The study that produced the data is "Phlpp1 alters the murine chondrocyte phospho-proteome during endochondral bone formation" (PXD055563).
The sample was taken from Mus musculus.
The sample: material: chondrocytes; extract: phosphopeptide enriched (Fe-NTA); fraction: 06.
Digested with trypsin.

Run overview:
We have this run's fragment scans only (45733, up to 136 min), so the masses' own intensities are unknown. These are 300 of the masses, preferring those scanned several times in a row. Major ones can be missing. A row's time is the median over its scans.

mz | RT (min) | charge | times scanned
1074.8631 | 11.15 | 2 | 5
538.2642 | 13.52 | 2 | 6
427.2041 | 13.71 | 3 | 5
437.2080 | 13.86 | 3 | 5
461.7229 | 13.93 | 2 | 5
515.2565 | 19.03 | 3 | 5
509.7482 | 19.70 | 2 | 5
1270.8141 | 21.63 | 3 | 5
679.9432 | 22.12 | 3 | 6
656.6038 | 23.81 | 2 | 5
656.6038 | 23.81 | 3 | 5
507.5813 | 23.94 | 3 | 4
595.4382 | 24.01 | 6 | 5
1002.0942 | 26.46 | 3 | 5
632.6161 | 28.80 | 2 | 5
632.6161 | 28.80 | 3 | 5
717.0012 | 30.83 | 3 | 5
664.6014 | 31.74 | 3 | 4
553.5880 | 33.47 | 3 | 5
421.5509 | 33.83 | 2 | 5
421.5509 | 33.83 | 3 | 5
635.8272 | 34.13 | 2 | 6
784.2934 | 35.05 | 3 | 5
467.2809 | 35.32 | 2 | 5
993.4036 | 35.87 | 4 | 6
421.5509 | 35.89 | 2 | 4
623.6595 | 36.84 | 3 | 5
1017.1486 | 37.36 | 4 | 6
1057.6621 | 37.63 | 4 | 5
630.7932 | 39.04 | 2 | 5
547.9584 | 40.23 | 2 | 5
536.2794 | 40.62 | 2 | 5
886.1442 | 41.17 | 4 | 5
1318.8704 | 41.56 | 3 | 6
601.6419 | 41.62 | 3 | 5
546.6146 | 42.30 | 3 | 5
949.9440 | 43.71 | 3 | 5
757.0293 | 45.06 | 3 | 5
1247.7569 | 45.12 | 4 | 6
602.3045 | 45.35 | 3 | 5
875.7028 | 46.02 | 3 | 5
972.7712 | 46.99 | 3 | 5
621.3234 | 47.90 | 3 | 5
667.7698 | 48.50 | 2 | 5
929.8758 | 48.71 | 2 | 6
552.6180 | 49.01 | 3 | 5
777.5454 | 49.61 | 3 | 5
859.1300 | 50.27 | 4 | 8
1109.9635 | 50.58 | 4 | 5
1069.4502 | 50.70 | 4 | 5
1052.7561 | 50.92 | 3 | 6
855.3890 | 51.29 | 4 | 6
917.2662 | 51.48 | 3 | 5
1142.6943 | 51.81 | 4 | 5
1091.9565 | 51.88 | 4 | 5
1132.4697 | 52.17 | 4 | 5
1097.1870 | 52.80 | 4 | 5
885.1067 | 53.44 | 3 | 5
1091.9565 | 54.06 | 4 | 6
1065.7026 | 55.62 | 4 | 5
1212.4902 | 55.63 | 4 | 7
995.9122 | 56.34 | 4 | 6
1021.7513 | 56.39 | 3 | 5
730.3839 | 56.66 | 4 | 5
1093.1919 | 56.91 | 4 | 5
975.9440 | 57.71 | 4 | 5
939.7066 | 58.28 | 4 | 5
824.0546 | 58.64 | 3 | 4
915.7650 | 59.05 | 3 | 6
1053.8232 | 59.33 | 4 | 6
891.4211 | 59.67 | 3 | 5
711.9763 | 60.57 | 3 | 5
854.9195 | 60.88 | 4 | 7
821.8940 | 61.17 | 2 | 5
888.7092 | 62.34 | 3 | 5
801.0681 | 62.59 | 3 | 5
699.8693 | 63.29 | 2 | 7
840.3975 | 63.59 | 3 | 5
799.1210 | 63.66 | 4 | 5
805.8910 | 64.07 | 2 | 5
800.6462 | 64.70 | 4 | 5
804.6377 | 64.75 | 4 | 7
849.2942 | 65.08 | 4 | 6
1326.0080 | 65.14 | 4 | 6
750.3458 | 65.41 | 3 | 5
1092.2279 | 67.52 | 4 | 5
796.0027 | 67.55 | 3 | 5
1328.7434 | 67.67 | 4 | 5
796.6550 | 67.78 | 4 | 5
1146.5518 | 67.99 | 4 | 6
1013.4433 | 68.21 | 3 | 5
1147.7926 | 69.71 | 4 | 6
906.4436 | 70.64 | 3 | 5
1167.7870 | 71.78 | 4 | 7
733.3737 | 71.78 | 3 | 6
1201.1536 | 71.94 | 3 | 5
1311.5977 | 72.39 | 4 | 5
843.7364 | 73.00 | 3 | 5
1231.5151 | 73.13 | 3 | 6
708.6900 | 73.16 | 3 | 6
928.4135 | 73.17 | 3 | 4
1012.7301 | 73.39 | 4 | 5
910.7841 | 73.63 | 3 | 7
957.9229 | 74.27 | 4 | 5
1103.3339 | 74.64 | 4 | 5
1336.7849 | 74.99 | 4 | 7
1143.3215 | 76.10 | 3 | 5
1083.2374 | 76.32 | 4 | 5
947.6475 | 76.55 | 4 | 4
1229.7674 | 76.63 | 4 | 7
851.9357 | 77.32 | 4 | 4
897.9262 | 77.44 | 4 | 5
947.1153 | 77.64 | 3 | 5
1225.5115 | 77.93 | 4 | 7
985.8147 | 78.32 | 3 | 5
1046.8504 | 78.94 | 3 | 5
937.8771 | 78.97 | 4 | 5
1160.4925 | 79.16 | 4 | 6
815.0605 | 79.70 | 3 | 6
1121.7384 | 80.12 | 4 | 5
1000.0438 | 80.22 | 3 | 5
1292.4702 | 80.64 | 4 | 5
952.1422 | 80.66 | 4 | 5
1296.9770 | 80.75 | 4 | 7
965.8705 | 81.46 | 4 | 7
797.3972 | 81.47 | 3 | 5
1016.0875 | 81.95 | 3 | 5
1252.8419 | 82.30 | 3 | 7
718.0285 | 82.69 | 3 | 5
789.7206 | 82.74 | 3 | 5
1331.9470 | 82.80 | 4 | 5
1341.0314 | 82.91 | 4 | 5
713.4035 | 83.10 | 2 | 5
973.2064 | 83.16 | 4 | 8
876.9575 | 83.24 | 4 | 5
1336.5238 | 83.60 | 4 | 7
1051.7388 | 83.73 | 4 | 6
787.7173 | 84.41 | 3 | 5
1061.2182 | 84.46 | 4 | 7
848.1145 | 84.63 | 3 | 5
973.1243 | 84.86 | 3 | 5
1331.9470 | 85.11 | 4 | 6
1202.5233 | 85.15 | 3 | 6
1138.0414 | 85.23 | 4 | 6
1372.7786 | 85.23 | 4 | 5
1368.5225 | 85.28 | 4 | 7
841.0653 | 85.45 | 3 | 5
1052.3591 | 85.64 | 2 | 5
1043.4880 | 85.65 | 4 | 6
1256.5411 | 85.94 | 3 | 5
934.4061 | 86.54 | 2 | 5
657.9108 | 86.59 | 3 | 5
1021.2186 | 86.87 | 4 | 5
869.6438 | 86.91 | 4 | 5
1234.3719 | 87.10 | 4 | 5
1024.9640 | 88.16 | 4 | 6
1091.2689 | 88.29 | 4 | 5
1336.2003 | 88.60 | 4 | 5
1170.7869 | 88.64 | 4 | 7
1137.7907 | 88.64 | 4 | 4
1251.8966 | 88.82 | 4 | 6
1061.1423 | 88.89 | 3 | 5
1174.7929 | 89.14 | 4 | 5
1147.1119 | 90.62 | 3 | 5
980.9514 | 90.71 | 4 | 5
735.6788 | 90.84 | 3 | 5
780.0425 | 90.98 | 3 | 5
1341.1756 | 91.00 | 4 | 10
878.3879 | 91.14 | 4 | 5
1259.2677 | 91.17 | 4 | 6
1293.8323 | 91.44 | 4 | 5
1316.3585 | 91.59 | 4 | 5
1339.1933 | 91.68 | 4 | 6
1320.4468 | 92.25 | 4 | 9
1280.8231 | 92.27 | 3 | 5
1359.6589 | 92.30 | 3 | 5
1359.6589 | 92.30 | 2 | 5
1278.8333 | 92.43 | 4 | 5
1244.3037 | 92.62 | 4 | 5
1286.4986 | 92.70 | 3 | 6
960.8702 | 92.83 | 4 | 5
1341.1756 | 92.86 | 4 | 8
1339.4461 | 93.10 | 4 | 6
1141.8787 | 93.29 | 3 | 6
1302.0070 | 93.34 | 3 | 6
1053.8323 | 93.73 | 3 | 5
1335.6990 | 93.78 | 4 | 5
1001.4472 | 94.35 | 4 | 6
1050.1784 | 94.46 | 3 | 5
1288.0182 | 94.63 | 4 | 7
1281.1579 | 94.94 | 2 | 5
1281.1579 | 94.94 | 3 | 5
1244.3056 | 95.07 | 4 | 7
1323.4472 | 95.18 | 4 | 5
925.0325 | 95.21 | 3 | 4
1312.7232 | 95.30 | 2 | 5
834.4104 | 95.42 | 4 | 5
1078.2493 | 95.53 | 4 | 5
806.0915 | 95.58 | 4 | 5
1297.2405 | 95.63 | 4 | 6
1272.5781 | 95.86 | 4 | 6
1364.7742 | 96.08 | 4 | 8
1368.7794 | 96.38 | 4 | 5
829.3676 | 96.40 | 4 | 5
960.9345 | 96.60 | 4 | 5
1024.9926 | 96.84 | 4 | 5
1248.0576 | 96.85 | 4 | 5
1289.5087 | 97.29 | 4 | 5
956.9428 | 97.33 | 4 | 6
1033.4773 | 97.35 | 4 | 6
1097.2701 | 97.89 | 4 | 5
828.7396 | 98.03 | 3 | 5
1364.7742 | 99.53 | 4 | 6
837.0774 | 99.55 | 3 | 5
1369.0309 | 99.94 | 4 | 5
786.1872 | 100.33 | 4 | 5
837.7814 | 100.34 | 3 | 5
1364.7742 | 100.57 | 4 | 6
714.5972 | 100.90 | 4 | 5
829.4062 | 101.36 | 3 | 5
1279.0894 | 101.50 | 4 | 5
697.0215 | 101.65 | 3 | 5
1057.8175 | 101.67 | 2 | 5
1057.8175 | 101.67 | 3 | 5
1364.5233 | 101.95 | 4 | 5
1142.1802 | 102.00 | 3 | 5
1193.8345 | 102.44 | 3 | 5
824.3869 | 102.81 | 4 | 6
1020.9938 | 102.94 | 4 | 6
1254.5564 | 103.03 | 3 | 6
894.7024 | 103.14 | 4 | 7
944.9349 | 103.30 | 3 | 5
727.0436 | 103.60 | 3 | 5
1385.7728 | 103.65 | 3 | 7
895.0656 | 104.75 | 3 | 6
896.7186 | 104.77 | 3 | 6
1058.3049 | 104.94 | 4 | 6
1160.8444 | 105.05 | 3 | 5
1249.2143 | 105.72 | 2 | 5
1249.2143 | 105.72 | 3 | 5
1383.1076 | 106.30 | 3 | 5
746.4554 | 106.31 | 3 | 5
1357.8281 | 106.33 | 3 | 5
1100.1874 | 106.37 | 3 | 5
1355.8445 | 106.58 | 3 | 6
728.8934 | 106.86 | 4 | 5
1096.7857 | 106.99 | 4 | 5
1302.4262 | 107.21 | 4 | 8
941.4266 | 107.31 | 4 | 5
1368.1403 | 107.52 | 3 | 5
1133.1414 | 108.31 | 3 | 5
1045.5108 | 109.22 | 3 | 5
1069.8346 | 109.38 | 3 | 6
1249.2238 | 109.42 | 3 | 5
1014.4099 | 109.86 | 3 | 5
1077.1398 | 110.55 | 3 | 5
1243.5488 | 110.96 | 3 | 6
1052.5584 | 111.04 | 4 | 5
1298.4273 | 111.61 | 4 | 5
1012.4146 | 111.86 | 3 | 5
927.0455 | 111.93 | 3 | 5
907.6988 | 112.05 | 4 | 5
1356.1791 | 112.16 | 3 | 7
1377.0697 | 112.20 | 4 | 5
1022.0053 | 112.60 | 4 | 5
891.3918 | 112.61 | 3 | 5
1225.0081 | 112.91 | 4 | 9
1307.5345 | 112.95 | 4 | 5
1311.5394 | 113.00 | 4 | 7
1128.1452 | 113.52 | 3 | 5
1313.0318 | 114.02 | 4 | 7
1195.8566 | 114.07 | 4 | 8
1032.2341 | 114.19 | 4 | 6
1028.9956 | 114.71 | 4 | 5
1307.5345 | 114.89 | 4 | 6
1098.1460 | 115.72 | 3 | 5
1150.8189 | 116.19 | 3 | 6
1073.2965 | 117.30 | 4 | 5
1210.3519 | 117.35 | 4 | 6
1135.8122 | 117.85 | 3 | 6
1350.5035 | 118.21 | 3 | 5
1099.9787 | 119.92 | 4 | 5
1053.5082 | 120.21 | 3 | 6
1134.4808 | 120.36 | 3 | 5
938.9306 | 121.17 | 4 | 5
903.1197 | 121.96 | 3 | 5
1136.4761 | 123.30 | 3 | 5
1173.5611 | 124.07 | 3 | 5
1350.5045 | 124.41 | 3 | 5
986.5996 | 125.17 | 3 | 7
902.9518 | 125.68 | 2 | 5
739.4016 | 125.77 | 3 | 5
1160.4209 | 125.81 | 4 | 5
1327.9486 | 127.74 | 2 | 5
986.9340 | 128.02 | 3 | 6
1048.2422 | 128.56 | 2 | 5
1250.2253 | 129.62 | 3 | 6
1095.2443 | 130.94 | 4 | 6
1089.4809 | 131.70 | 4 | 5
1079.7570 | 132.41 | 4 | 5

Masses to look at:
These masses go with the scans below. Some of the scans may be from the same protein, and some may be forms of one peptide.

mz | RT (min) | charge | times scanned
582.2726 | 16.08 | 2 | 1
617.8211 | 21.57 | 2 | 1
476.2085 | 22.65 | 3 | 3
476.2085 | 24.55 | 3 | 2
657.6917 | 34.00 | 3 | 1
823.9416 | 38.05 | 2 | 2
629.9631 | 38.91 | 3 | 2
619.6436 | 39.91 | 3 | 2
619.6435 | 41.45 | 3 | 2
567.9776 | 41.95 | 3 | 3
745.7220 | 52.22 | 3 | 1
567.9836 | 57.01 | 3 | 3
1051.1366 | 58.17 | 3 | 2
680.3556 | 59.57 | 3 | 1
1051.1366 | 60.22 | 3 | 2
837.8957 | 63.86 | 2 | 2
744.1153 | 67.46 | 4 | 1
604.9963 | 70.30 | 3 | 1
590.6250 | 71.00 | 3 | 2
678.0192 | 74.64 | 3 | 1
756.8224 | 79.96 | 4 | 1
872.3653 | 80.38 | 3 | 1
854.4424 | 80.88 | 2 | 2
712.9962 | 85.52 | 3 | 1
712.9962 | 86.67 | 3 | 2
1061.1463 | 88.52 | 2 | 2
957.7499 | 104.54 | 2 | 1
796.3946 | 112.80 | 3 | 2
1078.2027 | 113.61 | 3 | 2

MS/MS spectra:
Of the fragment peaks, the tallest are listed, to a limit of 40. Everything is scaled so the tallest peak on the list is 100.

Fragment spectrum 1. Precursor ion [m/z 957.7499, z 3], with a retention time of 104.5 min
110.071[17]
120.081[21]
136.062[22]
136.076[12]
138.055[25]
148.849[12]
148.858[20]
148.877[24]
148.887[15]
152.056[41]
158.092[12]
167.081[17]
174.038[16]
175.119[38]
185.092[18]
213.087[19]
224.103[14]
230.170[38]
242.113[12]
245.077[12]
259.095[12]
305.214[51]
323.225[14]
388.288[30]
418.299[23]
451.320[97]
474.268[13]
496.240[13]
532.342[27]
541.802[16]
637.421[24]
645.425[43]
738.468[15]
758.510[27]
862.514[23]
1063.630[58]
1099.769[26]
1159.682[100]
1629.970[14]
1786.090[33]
Top hit: none found

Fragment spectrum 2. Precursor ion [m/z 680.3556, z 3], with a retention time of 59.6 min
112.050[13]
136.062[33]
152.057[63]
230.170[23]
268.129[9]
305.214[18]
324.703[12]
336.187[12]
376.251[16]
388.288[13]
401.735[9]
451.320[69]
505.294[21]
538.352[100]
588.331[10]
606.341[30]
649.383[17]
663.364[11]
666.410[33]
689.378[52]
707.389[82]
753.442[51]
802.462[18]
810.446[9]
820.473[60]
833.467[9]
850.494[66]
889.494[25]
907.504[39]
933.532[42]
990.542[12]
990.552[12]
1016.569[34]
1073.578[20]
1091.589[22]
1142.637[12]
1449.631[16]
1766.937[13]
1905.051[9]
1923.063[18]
Top hit: (+304.21)-AETTLSTT(+79.97)PSQSK(+304.21)
Chance of being right: 90%
Competing matches: (+304.21)-AETTLST(+79.97)TPSQSK(+304.21), probability 5%
From: CXADR-like membrane protein (Clmp, Q8R373)
Marked peaks for the first candidate: 305.214 [cleaved tag], 324.703 [y3-H2O(2+)], 376.251 [b1], 451.320 [y1], 505.294 [b2], 538.352 [y2], 588.331 [b3-H2O], 606.341 [b3], 649.383 [y3-NH3], 666.410 [y3], 689.378 [b4-H2O], 707.389 [b4], 753.442 [y4], 802.462 [b5-H2O], 820.473 [b5], 833.467 [y5-NH3], 850.494 [y5], 889.494 [b6-H2O], 907.504 [b6], 933.532 [y6-H3PO4], 990.542 [b7-H2O], 1091.589 [b8-H3PO4]

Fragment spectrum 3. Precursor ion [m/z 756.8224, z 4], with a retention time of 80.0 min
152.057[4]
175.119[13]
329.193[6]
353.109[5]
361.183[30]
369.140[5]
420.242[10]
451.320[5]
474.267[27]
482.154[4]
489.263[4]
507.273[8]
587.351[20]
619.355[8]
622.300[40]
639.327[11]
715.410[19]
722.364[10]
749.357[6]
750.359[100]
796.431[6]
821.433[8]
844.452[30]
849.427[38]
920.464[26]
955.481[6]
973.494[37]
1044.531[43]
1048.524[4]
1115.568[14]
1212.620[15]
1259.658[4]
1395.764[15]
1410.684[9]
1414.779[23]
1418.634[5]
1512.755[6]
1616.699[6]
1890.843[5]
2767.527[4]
Top hit: (+304.21)-DSDQVAQS(+79.97)DGEES(+79.97)PAAEEQLLGER
Chance of being right: 99%
Competing matches: nothing close
From: Protein transport protein Sec31A (Sec31a, Q3UPL0)
Marked peaks: 175.119 [y1], 361.183 [y3], 420.242 [b1], 474.267 [y4], 489.263 [b2-H2O], 507.273 [b2], 587.351 [y5], 622.300 [b3], 715.410 [y6], 722.364 [a4], 750.359 [b4], 821.433 [a5], 844.452 [y7], 849.427 [b5], 920.464 [b6], 955.481 [y8-H2O], 973.494 [y8], 1044.531 [y9], 1048.524 [b7], 1115.568 [y10], 1212.620 [y11], 1410.684 [y13-H3PO4], 1418.634 [b11-H3PO4]

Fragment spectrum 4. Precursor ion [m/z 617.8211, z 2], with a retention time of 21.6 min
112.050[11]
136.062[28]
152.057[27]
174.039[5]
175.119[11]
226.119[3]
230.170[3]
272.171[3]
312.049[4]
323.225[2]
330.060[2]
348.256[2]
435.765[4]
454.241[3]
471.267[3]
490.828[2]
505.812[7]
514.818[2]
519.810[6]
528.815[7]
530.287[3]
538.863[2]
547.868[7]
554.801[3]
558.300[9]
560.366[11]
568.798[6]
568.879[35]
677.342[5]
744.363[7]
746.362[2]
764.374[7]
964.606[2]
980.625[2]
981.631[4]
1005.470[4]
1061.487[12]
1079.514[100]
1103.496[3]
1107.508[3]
Top hit: (+304.21)-GEGESPQAR
Chance of being right: 90%
Competing matches: nothing close
From: Vinculin (Vcl, Q64727)
Marked peaks: 175.119 [y1], 454.241 [y4-NH3], 471.267 [y4], 530.287 [b3-H2O], 558.300 [y5], 677.342 [b4], 744.363 [y7], 746.362 [b5-H2O], 764.374 [b5]

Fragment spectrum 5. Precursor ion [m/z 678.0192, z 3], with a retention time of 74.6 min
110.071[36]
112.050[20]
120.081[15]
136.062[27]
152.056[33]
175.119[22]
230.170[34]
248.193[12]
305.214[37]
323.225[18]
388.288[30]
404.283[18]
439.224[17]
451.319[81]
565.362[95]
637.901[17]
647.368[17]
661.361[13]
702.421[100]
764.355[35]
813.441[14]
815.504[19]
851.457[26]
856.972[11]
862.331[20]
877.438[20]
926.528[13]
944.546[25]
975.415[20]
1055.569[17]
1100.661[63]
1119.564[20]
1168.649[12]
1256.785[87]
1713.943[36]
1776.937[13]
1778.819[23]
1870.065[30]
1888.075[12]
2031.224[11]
Top hit: (+304.21)-S(+79.97)M(+15.99)ENLIELHNK(+304.21)
Chance of being right: 99%
Competing matches: nothing close
From: Tubby-related protein 3 (Tulp3, O88413)
Marked peaks: 110.071 [imm(H)], 305.214 [cleaved tag], 451.319 [y1], 565.362 [y2], 702.421 [y3], 764.355 [b4-H3PO4], 815.504 [y4], 862.331 [b4], 877.438 [b5-H3PO4], 926.528 [y5-H2O], 944.546 [y5], 975.415 [b5], 1119.564 [b7-H3PO4]

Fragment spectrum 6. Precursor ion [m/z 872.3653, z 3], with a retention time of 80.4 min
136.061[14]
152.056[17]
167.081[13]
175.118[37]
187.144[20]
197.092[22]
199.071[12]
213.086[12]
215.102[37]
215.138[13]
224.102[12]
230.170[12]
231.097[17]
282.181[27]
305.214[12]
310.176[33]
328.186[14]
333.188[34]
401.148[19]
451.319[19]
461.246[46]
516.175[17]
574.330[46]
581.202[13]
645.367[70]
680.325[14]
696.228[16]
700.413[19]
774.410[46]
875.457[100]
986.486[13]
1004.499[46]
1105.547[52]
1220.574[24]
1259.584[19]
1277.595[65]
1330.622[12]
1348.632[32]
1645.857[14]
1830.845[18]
Top hit: (+42.01)-ATLES(+79.97)PGMDDQAGDTETEALQSAR
Chance of being right: 99%
Competing matches: nothing close
From: DNA-directed RNA polymerase I subunit RPA49 (Polr1e, Q8K202)
Marked peaks: 175.118 [y1], 187.144 [internal-TL-CO], 197.092 [b2-H2O], 213.086 [internal-TE-H2O], 215.102 [b2], 215.138 [internal-TL], 231.097 [internal-TE], 310.176 [b3-H2O], 328.186 [b3], 333.188 [y3], 401.148 [internal-PGMD], 461.246 [y4], 516.175 [internal-PGMDD], 574.330 [y5], 645.367 [y6], 680.325 [b7-H3PO4], 774.410 [y7], 875.457 [y8], 986.486 [y9-H2O], 1004.499 [y9], 1105.547 [y10], 1220.574 [y11], 1259.584 [y12-H2O], 1277.595 [y12], 1330.622 [y13-H2O], 1348.632 [y13]

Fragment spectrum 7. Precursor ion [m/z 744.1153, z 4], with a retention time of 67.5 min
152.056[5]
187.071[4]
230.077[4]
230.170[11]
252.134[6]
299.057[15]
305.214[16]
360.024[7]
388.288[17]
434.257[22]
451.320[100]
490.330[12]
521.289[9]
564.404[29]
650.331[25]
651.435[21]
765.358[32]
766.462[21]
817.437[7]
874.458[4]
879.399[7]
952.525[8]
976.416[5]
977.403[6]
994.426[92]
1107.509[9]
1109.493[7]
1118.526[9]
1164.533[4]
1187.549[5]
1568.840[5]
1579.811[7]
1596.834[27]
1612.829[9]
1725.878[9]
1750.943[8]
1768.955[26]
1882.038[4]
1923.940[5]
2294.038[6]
Top hit: (+304.21)-ESEDNDLGK(+304.21)ES(+79.97)EGEDSLK(+304.21)
Chance of being right: 99%
Competing matches: nothing close
From: 17S U2 SnRNP complex component HTATSF1 (Htatsf1, Q8BGC0)
Marked peaks: 187.071 [internal-EG], 230.077 [internal-DN], 305.214 [cleaved tag], 434.257 [b1], 451.320 [y1], 490.330 [internal-GK(+304.21)], 521.289 [b2], 564.404 [y2], 650.331 [b3], 651.435 [y3], 765.358 [b4], 766.462 [y4], 879.399 [b5], 952.525 [y6], 976.416 [b6-H2O], 977.403 [b6-NH3], 994.426 [b6], 1107.509 [b7], 1164.533 [b8], 1568.840 [a9], 1579.811 [b9-NH3], 1596.834 [b9], 1725.878 [b10], 1768.955 [y11-H3PO4], 1882.038 [y12-H3PO4], 1923.940 [b12-H3PO4]

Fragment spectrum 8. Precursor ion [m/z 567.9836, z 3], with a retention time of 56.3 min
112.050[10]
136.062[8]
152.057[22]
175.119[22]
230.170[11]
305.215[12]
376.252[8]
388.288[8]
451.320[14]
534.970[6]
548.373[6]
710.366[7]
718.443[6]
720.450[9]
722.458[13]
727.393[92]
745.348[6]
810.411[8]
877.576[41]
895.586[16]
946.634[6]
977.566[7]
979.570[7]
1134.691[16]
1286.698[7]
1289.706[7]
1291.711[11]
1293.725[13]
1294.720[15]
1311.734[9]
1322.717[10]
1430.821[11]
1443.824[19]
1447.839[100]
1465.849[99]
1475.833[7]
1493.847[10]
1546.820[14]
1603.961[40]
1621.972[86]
Top hit: (+304.21)-AK(+304.21)S(+79.97)PPC(+57.02)VVR
Chance of being right: 90%
Competing matches: nothing close
From: Pleckstrin homology domain-containing family H member 2 (Plekhh2, Q8C115)
Marked peaks: 175.119 [y1], 305.215 [cleaved tag], 376.252 [b1], 710.366 [y6-NH3], 727.393 [y6], 877.576 [b3-H3PO4]

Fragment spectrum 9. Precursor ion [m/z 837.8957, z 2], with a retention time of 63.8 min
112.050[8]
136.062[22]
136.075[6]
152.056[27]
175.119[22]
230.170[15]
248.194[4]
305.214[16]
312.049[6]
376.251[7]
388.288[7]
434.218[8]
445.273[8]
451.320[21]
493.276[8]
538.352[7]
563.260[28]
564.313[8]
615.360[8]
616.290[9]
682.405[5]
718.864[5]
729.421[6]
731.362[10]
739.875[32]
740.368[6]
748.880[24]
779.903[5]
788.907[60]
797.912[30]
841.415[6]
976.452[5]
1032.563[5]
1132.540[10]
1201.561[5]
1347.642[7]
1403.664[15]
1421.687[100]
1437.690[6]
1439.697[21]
Top hit: (+304.21)-AS(+79.97)GVQVADEVC(+57.02)R
Chance of being right: 99%
Competing matches: nothing close
From: Destrin (Dstn, Q9R0P5)
Marked peaks: 175.119 [y1], 305.214 [cleaved tag], 376.251 [b1], 434.218 [y3], 445.273 [b2-H3PO4], 563.260 [y4], 729.421 [b5-H3PO4], 788.907 [parent-H3PO4(2+)], 976.452 [y8], 1132.540 [y10], 1201.561 [y11-H3PO4]

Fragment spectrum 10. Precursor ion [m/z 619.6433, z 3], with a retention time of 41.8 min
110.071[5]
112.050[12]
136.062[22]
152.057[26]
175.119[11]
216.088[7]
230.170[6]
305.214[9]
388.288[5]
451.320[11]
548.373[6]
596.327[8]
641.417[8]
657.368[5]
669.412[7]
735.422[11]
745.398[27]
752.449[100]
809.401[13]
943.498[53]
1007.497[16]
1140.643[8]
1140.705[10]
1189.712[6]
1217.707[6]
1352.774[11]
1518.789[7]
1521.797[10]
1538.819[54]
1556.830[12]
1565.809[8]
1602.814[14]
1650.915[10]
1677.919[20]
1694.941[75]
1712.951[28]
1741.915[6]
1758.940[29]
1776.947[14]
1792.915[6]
Top hit: (+304.21)-RAHT(+79.97)PTPGIYM(+15.99)GR
Chance of being right: 75%
Competing matches: (+304.21)-RAHT(+79.97)PTP(+15.99)GIYMGR, probability 5%
From: Transformer-2 protein homolog alpha (Tra2a, Q6PFR5), if the peptide is right
Marked peaks for the first candidate: 110.071 [imm(H)], 175.119 [y1], 305.214 [cleaved tag], 641.417 [a3], 669.412 [b3], 745.398 [y7-CH4SO], 752.449 [b4-H3PO4], 809.401 [y7], 943.498 [y9-CH4SO], 1007.497 [y9], 1217.707 [b9-H3PO4]

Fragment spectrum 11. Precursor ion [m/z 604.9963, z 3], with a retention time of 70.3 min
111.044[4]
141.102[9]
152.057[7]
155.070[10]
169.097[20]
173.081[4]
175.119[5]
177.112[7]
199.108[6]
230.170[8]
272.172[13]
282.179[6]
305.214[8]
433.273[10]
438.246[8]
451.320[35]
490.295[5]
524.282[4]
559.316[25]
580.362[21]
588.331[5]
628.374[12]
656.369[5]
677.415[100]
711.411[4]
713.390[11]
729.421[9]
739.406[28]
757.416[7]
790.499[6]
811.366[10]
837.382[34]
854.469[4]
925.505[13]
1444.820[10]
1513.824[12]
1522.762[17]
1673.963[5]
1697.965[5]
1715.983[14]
Top hit: (+304.21)-QGS(+79.97)PTPALPEK(+304.21)
Chance of being right: 98%
Competing matches: nothing close
From: Tensin-1 (Tns1, E9Q0S6)
Marked peaks: 141.102 [internal-PA-CO], 169.097 [internal-PA], 199.108 [internal-PT], 282.179 [internal-PAL], 305.214 [cleaved tag], 433.273 [b1], 451.320 [y1], 490.295 [b2], 559.316 [b3-H3PO4], 580.362 [y2], 656.369 [b4-H3PO4], 677.415 [y3], 757.416 [b5-H3PO4], 790.499 [y4], 837.382 [b5-H2O], 854.469 [b6-H3PO4], 925.505 [b7-H3PO4]

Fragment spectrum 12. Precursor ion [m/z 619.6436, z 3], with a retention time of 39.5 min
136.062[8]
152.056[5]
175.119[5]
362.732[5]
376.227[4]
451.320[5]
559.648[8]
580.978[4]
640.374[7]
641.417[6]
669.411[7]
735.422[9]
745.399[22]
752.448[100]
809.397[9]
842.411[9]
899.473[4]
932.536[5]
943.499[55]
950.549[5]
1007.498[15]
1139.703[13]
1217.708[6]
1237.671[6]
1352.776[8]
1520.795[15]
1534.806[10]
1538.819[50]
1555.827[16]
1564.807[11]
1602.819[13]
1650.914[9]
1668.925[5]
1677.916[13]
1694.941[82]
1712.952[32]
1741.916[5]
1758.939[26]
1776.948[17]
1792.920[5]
Top hit: (+304.21)-RAHT(+79.97)PTPGIYM(+15.99)GR
Chance of being right: 65%
Competing matches: nothing close
From: Transformer-2 protein homolog alpha (Tra2a, Q6PFR5), if the peptide is right
Marked peaks: 175.119 [y1], 641.417 [a3], 669.411 [b3], 745.399 [y7-CH4SO], 752.448 [b4-H3PO4], 809.397 [y7], 943.499 [y9-CH4SO], 950.549 [b6-H3PO4], 1007.498 [y9], 1217.708 [b9-H3PO4]

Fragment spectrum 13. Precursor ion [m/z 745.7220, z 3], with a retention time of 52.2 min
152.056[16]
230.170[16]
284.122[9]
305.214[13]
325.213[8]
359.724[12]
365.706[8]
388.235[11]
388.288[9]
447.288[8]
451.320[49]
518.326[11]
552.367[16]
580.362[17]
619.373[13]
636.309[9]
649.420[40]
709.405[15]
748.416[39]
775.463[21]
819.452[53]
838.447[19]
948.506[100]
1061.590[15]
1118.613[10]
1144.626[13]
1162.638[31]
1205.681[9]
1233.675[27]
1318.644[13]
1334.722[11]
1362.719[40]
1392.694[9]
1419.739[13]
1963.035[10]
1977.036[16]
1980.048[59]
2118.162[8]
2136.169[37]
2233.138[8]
Top hit: (+304.21)-RSPSTDITAEGS(+79.97)PTK(+304.21)
Chance of being right: 99%
Competing matches: nothing close
From: Potassium voltage-gated channel subfamily KQT member 5 (Kcnq5, Q9JK45)
Marked peaks: 305.214 [cleaved tag], 325.213 [y3(2+)], 359.724 [y4-H3PO4(2+)], 388.235 [y5-H3PO4(2+)], 451.320 [y1], 552.367 [y2], 649.420 [y3], 775.463 [y5-H3PO4], 948.506 [b6], 1061.590 [b7], 1144.626 [b8-H2O], 1162.638 [b8], 1205.681 [a9], 1233.675 [b9], 1334.722 [a10], 1362.719 [b10], 1419.739 [b11]

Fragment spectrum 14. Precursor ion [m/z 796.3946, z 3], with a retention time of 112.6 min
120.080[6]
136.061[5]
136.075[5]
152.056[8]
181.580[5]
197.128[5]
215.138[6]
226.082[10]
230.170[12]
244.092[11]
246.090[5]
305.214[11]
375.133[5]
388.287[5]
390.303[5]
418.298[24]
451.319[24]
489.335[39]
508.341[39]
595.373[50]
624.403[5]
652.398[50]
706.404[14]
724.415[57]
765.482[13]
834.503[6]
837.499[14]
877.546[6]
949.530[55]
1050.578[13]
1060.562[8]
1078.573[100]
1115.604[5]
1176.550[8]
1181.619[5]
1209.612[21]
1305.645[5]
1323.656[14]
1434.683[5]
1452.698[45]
Top hit: (+304.21)-LAYLS(+79.97)DEMNEIESGK(+304.21)
Chance of being right: 99%
Competing matches: nothing close
From: Exosome complex exonuclease RRP44 (Dis3, Q9CSH3)
Marked peaks: 136.075 [imm(Y)], 226.082 [internal-NE-H2O], 244.092 [internal-NE], 246.090 [internal-MN], 305.214 [cleaved tag], 375.133 [internal-EMN], 390.303 [a1], 418.298 [b1], 451.319 [y1], 489.335 [b2], 508.341 [y2], 595.373 [y3], 624.403 [a3], 652.398 [b3], 706.404 [y4-H2O], 724.415 [y4], 765.482 [b4], 834.503 [b5-H3PO4], 837.499 [y5], 949.530 [b6-H3PO4], 1078.573 [b7-H3PO4], 1176.550 [b7], 1209.612 [b8-H3PO4], 1323.656 [b9-H3PO4], 1452.698 [b10-H3PO4]

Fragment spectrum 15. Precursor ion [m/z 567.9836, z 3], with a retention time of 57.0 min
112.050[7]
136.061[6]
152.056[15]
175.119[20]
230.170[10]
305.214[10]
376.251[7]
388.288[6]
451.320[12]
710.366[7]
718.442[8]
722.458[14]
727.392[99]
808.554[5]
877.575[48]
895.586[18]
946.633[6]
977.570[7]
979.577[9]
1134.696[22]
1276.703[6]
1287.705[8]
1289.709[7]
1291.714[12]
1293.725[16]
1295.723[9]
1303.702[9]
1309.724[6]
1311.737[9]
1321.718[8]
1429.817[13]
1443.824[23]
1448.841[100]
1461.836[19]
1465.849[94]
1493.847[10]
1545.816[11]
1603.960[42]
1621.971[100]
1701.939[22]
Same precursor as scan 8. Shared peaks include that scan's b1, y1 and y6.
Top hit: (+304.21)-AK(+304.21)S(+79.97)PPC(+57.02)VVR
Chance of being right: 99%
Competing matches: nothing close
From: Pleckstrin homology domain-containing family H member 2 (Plekhh2, Q8C115)
Marked peaks: 175.119 [y1], 305.214 [cleaved tag], 376.251 [b1], 710.366 [y6-NH3], 727.392 [y6], 808.554 [b2], 877.575 [b3-H3PO4], 1701.939 [parent]

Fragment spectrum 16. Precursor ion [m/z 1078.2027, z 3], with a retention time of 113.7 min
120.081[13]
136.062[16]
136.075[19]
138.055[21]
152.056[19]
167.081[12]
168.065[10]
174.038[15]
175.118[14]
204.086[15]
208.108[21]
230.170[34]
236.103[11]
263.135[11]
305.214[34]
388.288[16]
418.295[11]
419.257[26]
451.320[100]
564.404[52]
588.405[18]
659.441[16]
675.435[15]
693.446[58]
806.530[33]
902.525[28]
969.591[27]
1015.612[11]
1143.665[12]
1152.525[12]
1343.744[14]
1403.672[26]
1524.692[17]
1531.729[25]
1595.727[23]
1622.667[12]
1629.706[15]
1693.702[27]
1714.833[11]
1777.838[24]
Top hit: (+304.21)-ARSM(+15.99)DSS(+79.97)DLSDGAVTLQEYLELK(+304.21)
Chance of being right: 30%
Competing matches: (+304.21)-ARSM(+15.99)DSSDLS(+79.97)DGAVTLQEYLELK(+304.21), probability 30%; (+304.21)-ARSM(+15.99)DS(+79.97)SDLSDGAVTLQEYLELK(+304.21), probability 20%; (+304.21)-ARS(+79.97)M(+15.99)DSSDLSDGAVTLQEYLELK(+304.21), probability 10%
From: GIT ArfGAP 1 (Git1, Q5F258)
Marked peaks for the first candidate: 136.075 [imm(Y)], 305.214 [cleaved tag], 451.320 [y1], 564.404 [y2], 675.435 [y3-H2O], 693.446 [y3], 806.530 [y4], 969.591 [y5], 1152.525 [b8-H3PO4], 1524.692 [b12-H3PO4], 1595.727 [b13-H3PO4], 1622.667 [b12], 1629.706 [b13-CH4SO], 1693.702 [b13]

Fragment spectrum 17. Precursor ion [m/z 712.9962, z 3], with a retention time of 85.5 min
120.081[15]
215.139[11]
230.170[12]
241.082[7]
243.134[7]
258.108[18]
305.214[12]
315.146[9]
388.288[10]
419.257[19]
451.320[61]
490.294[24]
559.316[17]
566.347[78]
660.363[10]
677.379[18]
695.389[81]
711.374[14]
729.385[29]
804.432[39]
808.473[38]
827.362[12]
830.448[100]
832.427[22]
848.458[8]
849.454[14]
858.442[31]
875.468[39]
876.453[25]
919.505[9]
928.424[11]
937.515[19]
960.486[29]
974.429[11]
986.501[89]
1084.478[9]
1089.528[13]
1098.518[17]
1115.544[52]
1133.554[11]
Top hit: (+304.21)-NAS(+79.97)TS(+79.97)FQELEDK(+304.21)
Chance of being right: 85%
Competing matches: (+304.21)-NAST(+79.97)S(+79.97)FQELEDK(+304.21), probability 10%
From: DnaJ homolog subfamily C member 2 (Dnajc2, P54103)
Marked peaks for the first candidate: 120.081 [imm(F)], 305.214 [cleaved tag], 419.257 [b1], 451.320 [y1], 490.294 [b2], 559.316 [b3-H3PO4], 566.347 [y2], 660.363 [b4-H3PO4], 677.379 [y3-H2O], 695.389 [y3], 808.473 [y4], 827.362 [b5-H3PO4], 919.505 [y5-H2O], 937.515 [y5], 974.429 [b6-H3PO4]

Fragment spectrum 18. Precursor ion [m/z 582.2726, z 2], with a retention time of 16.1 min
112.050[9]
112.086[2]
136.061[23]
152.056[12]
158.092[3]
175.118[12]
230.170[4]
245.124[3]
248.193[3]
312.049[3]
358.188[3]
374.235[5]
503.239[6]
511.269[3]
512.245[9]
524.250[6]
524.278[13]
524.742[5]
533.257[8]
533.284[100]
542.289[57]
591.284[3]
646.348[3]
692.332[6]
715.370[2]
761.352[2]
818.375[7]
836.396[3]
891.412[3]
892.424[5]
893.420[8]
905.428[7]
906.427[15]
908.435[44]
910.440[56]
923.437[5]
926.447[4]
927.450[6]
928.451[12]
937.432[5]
Top hit: (+304.21)-S(+79.97)TGNSASR
Chance of being right: 99%
Competing matches: nothing close
From: CXADR-like membrane protein (Clmp, Q8R373)
Marked peaks: 112.086 [imm(R-NH3)], 158.092 [y1-NH3], 175.118 [y1], 245.124 [y2-NH3], 533.284 [parent-H3PO4(2+)], 591.284 [y6], 646.348 [b4-H3PO4], 692.332 [y7]

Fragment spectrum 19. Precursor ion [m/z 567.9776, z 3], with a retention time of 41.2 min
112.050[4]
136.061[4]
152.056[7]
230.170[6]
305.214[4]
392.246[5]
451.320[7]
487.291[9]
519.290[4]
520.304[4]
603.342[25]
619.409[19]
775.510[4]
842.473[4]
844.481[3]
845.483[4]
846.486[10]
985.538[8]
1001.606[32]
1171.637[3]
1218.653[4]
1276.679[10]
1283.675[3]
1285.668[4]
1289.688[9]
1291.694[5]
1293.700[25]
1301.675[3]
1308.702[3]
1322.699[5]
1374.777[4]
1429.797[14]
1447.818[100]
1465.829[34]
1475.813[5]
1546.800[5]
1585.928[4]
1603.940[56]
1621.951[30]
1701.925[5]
Top hit: (+304.21)-SQT(+79.97)PERPAK(+304.21)
Chance of being right: 99%
Competing matches: nothing close
From: Nuclear envelope pore membrane protein POM 121 (Pom121, Q8K3Z9)
Marked peaks: 305.214 [cleaved tag], 392.246 [b1], 451.320 [y1], 520.304 [b2], 603.342 [b3-H3PO4], 619.409 [y3], 775.510 [y4], 985.538 [b6-H3PO4], 1001.606 [y6], 1701.925 [parent]

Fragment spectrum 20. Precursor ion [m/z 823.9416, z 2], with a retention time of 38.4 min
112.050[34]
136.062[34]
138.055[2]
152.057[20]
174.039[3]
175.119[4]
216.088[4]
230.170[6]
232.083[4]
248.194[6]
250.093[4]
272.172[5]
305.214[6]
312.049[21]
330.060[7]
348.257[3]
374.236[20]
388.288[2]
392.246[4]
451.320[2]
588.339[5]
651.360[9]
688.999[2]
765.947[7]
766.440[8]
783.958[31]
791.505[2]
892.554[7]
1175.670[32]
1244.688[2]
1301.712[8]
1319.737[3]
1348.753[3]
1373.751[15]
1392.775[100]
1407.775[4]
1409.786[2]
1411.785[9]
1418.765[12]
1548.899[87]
Top hit: (+304.21)-S(+79.97)PGETSK(+304.21)PR
Chance of being right: 90%
Competing matches: nothing close
From: NSFL1 cofactor p47 (Nsfl1c, Q9CZ44)
Marked peaks: 175.119 [y1], 272.172 [y2], 305.214 [cleaved tag], 588.339 [y8(2+)], 791.505 [y4], 892.554 [y5], 1175.670 [y8]

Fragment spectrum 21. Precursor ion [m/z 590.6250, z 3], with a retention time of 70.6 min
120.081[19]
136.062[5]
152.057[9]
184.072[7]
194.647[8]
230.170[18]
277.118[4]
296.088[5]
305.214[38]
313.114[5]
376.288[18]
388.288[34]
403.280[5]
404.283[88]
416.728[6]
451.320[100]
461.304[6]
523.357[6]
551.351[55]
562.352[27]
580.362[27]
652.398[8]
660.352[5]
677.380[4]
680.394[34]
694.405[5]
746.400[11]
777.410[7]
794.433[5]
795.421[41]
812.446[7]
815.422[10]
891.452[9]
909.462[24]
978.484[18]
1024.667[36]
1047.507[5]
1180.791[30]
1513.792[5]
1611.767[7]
Top hit: (+304.21)-VFEDNS(+79.97)NEK(+304.21)
Chance of being right: 99%
Competing matches: nothing close
From: 17S U2 SnRNP complex component HTATSF1 (Htatsf1, Q8BGC0)
Marked peaks: 120.081 [imm(F)], 277.118 [internal-FE], 305.214 [cleaved tag], 376.288 [a1], 404.283 [b1], 451.320 [y1], 523.357 [a2], 551.351 [b2], 562.352 [y2-H2O], 580.362 [y2], 652.398 [a3], 677.380 [y3-NH3], 680.394 [b3], 694.405 [y3], 777.410 [b4-H2O], 795.421 [b4], 891.452 [b5-H2O], 909.462 [b5], 978.484 [b6-H3PO4]

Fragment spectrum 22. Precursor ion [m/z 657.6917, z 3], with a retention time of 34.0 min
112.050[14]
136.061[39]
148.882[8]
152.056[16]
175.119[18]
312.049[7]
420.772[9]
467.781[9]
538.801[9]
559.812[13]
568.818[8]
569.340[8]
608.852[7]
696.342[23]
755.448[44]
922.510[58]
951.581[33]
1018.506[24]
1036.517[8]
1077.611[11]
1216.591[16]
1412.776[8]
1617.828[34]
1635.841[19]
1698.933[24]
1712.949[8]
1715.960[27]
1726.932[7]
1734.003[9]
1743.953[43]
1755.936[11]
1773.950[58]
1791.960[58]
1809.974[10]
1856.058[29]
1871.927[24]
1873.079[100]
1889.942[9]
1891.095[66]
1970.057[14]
Top hit: (+304.21)-RPPARS(+79.97)PPPASAVQR
Chance of being right: 60%
Competing matches: nothing close
From: Nuclear envelope pore membrane protein POM 121 (Pom121, Q8K3Z9), if the peptide is right
Marked peaks: 175.119 [y1], 922.510 [y9], 951.581 [b6-H3PO4], 1412.776 [y14-H3PO4]

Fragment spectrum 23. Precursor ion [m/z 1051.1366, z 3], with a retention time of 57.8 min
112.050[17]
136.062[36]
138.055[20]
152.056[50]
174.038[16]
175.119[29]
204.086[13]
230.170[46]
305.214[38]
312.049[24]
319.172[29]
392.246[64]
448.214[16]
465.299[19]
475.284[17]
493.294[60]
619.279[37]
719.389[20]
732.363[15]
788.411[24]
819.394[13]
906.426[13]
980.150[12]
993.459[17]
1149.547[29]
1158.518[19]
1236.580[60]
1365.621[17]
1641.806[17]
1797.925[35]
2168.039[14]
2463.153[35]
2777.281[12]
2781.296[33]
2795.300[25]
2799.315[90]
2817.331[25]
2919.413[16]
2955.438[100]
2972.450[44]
Top hit: (+304.21)-STPES(+79.97)GES(+79.97)DK(+304.21)ESVGSSSLGNEGSR
Chance of being right: 99%
Competing matches: nothing close
From: OTU domain-containing protein 7B (Otud7b, B2RUR8)
Marked peaks: 175.119 [y1], 305.214 [cleaved tag], 319.172 [y3], 392.246 [b1], 448.214 [y4], 465.299 [a2], 475.284 [b2-H2O], 493.294 [b2], 619.279 [y6], 719.389 [b4], 732.363 [y7], 788.411 [b5-H3PO4], 819.394 [y8], 906.426 [y9], 993.459 [y10], 1149.547 [y12], 1236.580 [y13], 1365.621 [y14], 1797.925 [y15], 2168.039 [y19-H3PO4]

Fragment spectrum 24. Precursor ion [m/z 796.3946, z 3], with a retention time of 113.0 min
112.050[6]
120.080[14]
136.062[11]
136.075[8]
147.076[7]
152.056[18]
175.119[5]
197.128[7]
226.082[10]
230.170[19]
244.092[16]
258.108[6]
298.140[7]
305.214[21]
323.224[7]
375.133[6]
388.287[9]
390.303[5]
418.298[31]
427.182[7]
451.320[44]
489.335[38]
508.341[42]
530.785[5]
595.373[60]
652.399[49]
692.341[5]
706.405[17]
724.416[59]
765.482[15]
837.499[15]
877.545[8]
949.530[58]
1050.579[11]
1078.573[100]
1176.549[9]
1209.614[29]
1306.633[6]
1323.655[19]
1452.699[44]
Same precursor as scan 14 and at about the same time. The peaks in common include that scan's b3, b4, b7, y1, y2, y3, y4 and y5.
Top hit: (+304.21)-LAYLS(+79.97)DEMNEIESGK(+304.21)
Chance of being right: 99%
Competing matches: nothing close
From: Exosome complex exonuclease RRP44 (Dis3, Q9CSH3)
Marked peaks: 136.075 [imm(Y)], 226.082 [internal-NE-H2O], 244.092 [internal-NE], 305.214 [cleaved tag], 375.133 [internal-EMN], 390.303 [a1], 418.298 [b1], 451.320 [y1], 489.335 [b2], 508.341 [y2], 595.373 [y3], 652.399 [b3], 706.405 [y4-H2O], 724.416 [y4], 765.482 [b4], 837.499 [y5], 949.530 [b6-H3PO4], 1078.573 [b7-H3PO4], 1176.549 [b7], 1209.614 [b8-H3PO4], 1323.655 [b9-H3PO4], 1452.699 [b10-H3PO4]

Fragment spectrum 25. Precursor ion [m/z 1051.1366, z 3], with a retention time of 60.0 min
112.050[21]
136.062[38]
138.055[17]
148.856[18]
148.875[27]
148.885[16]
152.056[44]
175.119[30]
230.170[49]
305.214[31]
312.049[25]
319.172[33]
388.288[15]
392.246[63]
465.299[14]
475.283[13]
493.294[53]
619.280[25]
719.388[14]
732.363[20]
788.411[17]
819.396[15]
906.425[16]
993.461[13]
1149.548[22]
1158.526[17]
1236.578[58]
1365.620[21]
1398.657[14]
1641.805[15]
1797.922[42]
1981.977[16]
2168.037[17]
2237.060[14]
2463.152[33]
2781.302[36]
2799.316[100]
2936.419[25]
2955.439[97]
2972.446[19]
The same precursor as scan 23, but 2 min later. The peaks in common include that scan's y7, y8, y9, y10, y12, y13, y14 and y15.
Top hit: (+304.21)-STPES(+79.97)GES(+79.97)DK(+304.21)ESVGSSSLGNEGSR
Chance of being right: 99%
Competing matches: nothing close
From: OTU domain-containing protein 7B (Otud7b, B2RUR8)
Marked peaks: 175.119 [y1], 305.214 [cleaved tag], 319.172 [y3], 392.246 [b1], 465.299 [a2], 475.283 [b2-H2O], 493.294 [b2], 619.280 [y6], 719.388 [b4], 732.363 [y7], 788.411 [b5-H3PO4], 819.396 [y8], 906.425 [y9], 993.461 [y10], 1149.548 [y12], 1236.578 [y13], 1365.620 [y14], 1797.922 [y15], 1981.977 [y17-H3PO4], 2168.037 [y19-H3PO4]

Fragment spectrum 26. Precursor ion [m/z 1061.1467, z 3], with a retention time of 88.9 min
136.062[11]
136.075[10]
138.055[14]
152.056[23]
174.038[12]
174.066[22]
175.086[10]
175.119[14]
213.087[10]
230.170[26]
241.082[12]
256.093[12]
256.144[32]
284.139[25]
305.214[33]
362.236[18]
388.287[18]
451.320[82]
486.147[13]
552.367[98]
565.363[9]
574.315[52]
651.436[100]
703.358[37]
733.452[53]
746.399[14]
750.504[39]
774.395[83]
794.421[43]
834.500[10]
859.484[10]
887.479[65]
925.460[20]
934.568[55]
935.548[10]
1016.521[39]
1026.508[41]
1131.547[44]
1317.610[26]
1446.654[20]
Top hit: (+304.21)-SSSLDMTPYS(+79.97)T(+79.97)PQ(+0.98)MSPATTPANK(+304.21)
Chance of being right: 45%
Competing matches: (+304.21)-SSSLDMTPYST(+79.97)PQMS(+79.97)PATTPANK(+304.21) via the M+1 peak, probability 20%; (+304.21)-SSSLDMTPYS(+79.97)TPQMS(+79.97)PATTPANK(+304.21) via the M+1 peak, probability 10%; (+304.21)-SSSLDMTPY(+79.97)STPQMS(+79.97)PATTPANK(+304.21) via the M+1 peak, probability 5%
From: GTPase-activating protein and VPS9 domain-containing protein 1 (Gapvd1, Q6PAR5), if the peptide is right
Marked peaks for the first candidate: 136.075 [imm(Y)], 305.214 [cleaved tag], 451.320 [y1], 565.363 [y2], 733.452 [y4], 794.421 [b5], 834.500 [y5], 925.460 [b6], 935.548 [y6], 1026.508 [b7]

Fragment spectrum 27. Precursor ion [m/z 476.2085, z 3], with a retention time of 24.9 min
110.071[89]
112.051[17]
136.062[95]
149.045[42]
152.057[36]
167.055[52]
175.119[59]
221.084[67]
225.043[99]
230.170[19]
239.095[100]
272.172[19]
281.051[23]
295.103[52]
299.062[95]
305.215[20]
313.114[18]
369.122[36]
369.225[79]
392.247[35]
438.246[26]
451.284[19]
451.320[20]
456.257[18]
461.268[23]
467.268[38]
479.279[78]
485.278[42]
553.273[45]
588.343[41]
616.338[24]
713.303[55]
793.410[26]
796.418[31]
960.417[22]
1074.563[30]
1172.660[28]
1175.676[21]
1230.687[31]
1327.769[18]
Top hit: (+304.21)-SSHC(+57.02)DS(+79.97)PPR
Chance of being right: 99%
Competing matches: nothing close
From: BCL2/adenovirus E1B 19 kDa protein-interacting protein 3 (Bnip3, O55003)
Marked peaks: 110.071 [imm(H)], 175.119 [y1], 272.172 [y2], 305.215 [cleaved tag], 369.225 [y3], 392.247 [b1], 438.246 [y4-H3PO4], 451.284 [a2], 461.268 [b2-H2O], 479.279 [b2], 553.273 [y5-H3PO4], 588.343 [a3], 616.338 [b3], 713.303 [y6-H3PO4], 960.417 [b6-H3PO4]

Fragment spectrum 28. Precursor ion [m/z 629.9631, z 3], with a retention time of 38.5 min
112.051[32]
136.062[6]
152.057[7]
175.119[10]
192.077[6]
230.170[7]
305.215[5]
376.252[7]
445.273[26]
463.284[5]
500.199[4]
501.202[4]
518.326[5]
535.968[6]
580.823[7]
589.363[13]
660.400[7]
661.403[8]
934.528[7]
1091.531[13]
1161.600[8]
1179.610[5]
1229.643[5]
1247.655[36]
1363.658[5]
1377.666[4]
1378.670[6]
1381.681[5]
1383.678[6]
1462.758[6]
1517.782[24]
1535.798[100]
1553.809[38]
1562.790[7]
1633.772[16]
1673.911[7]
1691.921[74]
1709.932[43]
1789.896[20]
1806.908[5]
Top hit: (+304.21)-AS(+79.97)PSES(+79.97)EK(+304.21)ER
Chance of being right: 65%
Competing matches: (+304.21)-ASPS(+79.97)ES(+79.97)EK(+304.21)ER, probability 20%; (+304.21)-AS(+79.97)PS(+79.97)ESEK(+304.21)ER, probability 5%
From: Homeobox protein Hox-C10 (Hoxc10, P31257)
Marked peaks for the first candidate: 175.119 [y1], 305.215 [cleaved tag], 376.252 [b1], 445.273 [b2-H3PO4], 934.528 [y5-H3PO4], 1247.655 [y8-H3PO4]

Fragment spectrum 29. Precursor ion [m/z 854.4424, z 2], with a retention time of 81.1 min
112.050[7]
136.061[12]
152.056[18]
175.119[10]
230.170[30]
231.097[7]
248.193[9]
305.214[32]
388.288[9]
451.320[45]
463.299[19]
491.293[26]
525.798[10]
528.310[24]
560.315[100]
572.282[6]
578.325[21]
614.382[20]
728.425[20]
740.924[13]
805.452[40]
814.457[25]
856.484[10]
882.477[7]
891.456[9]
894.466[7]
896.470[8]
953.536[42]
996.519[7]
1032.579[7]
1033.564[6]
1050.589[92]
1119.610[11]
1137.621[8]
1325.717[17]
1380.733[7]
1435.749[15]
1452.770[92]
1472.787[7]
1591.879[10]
Top hit: (+304.21)-WS(+79.97)PPQNYK(+304.21)
Chance of being right: 99%
Competing matches: nothing close
From: Abscission/NoCut checkpoint regulator (Zfyve19, Q9DAZ9)
Marked peaks: 305.214 [cleaved tag], 451.320 [y1], 463.299 [a1], 491.293 [b1], 525.798 [y6(2+)], 560.315 [b2-H3PO4], 614.382 [y2], 728.425 [y3], 805.452 [parent-H3PO4(2+)], 856.484 [y4], 882.477 [b5-H3PO4], 953.536 [y5], 996.519 [b6-H3PO4], 1033.564 [y6-NH3], 1050.589 [y6], 1119.610 [y7-H3PO4]

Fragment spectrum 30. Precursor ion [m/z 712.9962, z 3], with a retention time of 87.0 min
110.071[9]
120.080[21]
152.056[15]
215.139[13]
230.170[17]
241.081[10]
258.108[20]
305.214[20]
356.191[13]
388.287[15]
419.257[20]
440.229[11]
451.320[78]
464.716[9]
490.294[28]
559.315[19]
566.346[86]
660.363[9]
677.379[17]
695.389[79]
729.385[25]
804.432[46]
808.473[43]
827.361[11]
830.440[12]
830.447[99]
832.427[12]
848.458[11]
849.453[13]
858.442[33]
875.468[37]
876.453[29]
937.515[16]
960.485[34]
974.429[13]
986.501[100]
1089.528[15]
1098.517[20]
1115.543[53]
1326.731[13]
Same precursor as scan 17, but 2 min later. The peaks in common include scan 17's b1, b2, y1, y2, y3, y4 and y5.
Top hit: (+304.21)-NAS(+79.97)TS(+79.97)FQELEDK(+304.21)
Chance of being right: 85%
Competing matches: (+304.21)-NAST(+79.97)S(+79.97)FQELEDK(+304.21), probability 10%
From: DnaJ homolog subfamily C member 2 (Dnajc2, P54103)
Marked peaks for the first candidate: 120.080 [imm(F)], 305.214 [cleaved tag], 419.257 [b1], 451.320 [y1], 490.294 [b2], 559.315 [b3-H3PO4], 566.346 [y2], 660.363 [b4-H3PO4], 677.379 [y3-H2O], 695.389 [y3], 808.473 [y4], 827.361 [b5-H3PO4], 937.515 [y5], 974.429 [b6-H3PO4]

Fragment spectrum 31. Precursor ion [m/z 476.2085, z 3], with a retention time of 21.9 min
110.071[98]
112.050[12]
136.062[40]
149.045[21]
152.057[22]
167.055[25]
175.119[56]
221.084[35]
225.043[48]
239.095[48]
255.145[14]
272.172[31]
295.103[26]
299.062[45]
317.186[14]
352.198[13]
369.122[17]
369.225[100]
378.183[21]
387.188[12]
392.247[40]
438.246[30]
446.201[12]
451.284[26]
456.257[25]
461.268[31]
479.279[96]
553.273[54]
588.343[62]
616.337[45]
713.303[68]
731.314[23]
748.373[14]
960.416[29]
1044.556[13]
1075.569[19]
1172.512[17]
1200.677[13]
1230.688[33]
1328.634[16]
Same precursor as scan 27, but 3 min earlier. The peaks in common include that scan's b1, b2, b3, y1, y2 and y3.
Top hit: (+304.21)-SSHC(+57.02)DS(+79.97)PPR
Chance of being right: 99%
Competing matches: nothing close
From: BCL2/adenovirus E1B 19 kDa protein-interacting protein 3 (Bnip3, O55003)
Marked peaks: 110.071 [imm(H)], 175.119 [y1], 255.145 [y2-NH3], 272.172 [y2], 352.198 [y3-NH3], 369.225 [y3], 392.247 [b1], 438.246 [y4-H3PO4], 446.201 [b5(2+)], 451.284 [a2], 461.268 [b2-H2O], 479.279 [b2], 553.273 [y5-H3PO4], 588.343 [a3], 616.337 [b3], 713.303 [y6-H3PO4], 960.416 [b6-H3PO4]

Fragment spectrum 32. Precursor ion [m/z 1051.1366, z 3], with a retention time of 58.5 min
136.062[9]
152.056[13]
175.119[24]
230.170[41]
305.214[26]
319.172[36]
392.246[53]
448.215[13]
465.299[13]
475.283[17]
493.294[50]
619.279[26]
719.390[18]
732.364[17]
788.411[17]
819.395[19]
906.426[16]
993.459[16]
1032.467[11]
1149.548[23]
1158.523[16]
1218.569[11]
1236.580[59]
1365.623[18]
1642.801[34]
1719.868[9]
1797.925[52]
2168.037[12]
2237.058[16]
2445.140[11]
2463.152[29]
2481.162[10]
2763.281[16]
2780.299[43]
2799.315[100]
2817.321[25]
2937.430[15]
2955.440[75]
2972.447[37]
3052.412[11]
Same precursor as scan 23. Shared peaks include that scan's y7, y8, y9, y10, y12, y13, y14 and y15.
Top hit: (+304.21)-STPES(+79.97)GES(+79.97)DK(+304.21)ESVGSSSLGNEGSR
Chance of being right: 99%
Competing matches: nothing close
From: OTU domain-containing protein 7B (Otud7b, B2RUR8)
Marked peaks: 175.119 [y1], 305.214 [cleaved tag], 319.172 [y3], 392.246 [b1], 448.215 [y4], 465.299 [a2], 475.283 [b2-H2O], 493.294 [b2], 619.279 [y6], 719.390 [b4], 732.364 [y7], 788.411 [b5-H3PO4], 819.395 [y8], 906.426 [y9], 993.459 [y10], 1032.467 [y11-H2O], 1149.548 [y12], 1218.569 [y13-H2O], 1236.580 [y13], 1365.623 [y14], 1797.925 [y15], 2168.037 [y19-H3PO4]

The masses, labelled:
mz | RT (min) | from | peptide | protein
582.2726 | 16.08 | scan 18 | (+304.21)-S(+79.97)TGNSASR | Clmp
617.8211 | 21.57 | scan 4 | (+304.21)-GEGESPQAR | Vcl
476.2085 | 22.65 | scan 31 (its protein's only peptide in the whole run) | (+304.21)-SSHC(+57.02)DS(+79.97)PPR | Bnip3 (rests on one peptide)
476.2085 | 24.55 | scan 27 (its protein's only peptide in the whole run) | (+304.21)-SSHC(+57.02)DS(+79.97)PPR | Bnip3 (rests on one peptide)
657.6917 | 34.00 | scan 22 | (+304.21)-RPPARS(+79.97)PPPASAVQR (uncertain) | Pom121, if the peptide is right
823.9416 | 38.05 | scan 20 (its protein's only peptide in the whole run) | (+304.21)-S(+79.97)PGETSK(+304.21)PR | Nsfl1c (rests on one peptide)
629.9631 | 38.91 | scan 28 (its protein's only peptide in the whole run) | (+304.21)-AS(+79.97)PSES(+79.97)EK(+304.21)ER (site uncertain) | Hoxc10 (rests on one peptide)
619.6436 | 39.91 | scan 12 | (+304.21)-RAHT(+79.97)PTPGIYM(+15.99)GR (uncertain) | Tra2a, if the peptide is right
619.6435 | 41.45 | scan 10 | (+304.21)-RAHT(+79.97)PTPGIYM(+15.99)GR (uncertain) | Tra2a, if the peptide is right
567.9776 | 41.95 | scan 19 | (+304.21)-SQT(+79.97)PERPAK(+304.21) | Pom121
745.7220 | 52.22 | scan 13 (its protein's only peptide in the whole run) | (+304.21)-RSPSTDITAEGS(+79.97)PTK(+304.21) | Kcnq5 (rests on one peptide)
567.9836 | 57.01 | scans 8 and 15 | (+304.21)-AK(+304.21)S(+79.97)PPC(+57.02)VVR | Plekhh2
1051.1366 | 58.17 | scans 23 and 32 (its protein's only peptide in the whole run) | (+304.21)-STPES(+79.97)GES(+79.97)DK(+304.21)ESVGSSSLGNEGSR | Otud7b (rests on one peptide)
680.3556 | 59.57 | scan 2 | (+304.21)-AETTLSTT(+79.97)PSQSK(+304.21) (site uncertain) | Clmp
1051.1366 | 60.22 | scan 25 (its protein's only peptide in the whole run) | (+304.21)-STPES(+79.97)GES(+79.97)DK(+304.21)ESVGSSSLGNEGSR | Otud7b (rests on one peptide)
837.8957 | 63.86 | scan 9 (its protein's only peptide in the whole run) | (+304.21)-AS(+79.97)GVQVADEVC(+57.02)R | Dstn (rests on one peptide)
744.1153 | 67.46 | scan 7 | (+304.21)-ESEDNDLGK(+304.21)ES(+79.97)EGEDSLK(+304.21) | Htatsf1
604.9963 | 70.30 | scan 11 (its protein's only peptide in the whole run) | (+304.21)-QGS(+79.97)PTPALPEK(+304.21) | Tns1 (rests on one peptide)
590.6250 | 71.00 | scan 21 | (+304.21)-VFEDNS(+79.97)NEK(+304.21) | Htatsf1
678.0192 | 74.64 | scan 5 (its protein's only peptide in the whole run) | (+304.21)-S(+79.97)M(+15.99)ENLIELHNK(+304.21) | Tulp3 (rests on one peptide)
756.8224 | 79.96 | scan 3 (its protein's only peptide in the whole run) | (+304.21)-DSDQVAQS(+79.97)DGEES(+79.97)PAAEEQLLGER | Sec31a (rests on one peptide)
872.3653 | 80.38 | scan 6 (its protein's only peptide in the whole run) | (+42.01)-ATLES(+79.97)PGMDDQAGDTETEALQSAR | Polr1e (rests on one peptide)
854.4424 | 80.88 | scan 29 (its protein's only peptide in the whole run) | (+304.21)-WS(+79.97)PPQNYK(+304.21) | Zfyve19 (rests on one peptide)
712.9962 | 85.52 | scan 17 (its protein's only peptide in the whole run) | (+304.21)-NAS(+79.97)TS(+79.97)FQELEDK(+304.21) (site uncertain) | Dnajc2 (rests on one peptide)
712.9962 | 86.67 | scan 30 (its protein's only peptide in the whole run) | (+304.21)-NAS(+79.97)TS(+79.97)FQELEDK(+304.21) (site uncertain) | Dnajc2 (rests on one peptide)
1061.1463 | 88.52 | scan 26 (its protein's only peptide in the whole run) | (+304.21)-SSSLDMTPYS(+79.97)T(+79.97)PQ(+0.98)MSPATTPANK(+304.21) (only a guess) | Gapvd1, if the peptide is right (rests on one peptide)
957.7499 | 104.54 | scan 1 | not assigned | -
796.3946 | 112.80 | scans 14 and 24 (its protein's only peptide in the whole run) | (+304.21)-LAYLS(+79.97)DEMNEIESGK(+304.21) | Dis3 (rests on one peptide)
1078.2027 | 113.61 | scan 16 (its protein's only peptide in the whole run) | (+304.21)-ARSM(+15.99)DSS(+79.97)DLSDGAVTLQEYLELK(+304.21) (site uncertain) | Git1 (rests on one peptide)

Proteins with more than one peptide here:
- Scans 2 and 18: 2 peptides of CXADR-like membrane protein (Clmp, Q8R373). These scans cover residues 305-312 and 356-368 of its 373 residues.
- Scans 7 and 21: 2 peptides of 17S U2 SnRNP complex component HTATSF1 (Htatsf1, Q8BGC0). These scans cover residues 518-535 and 700-708 of its 757 residues.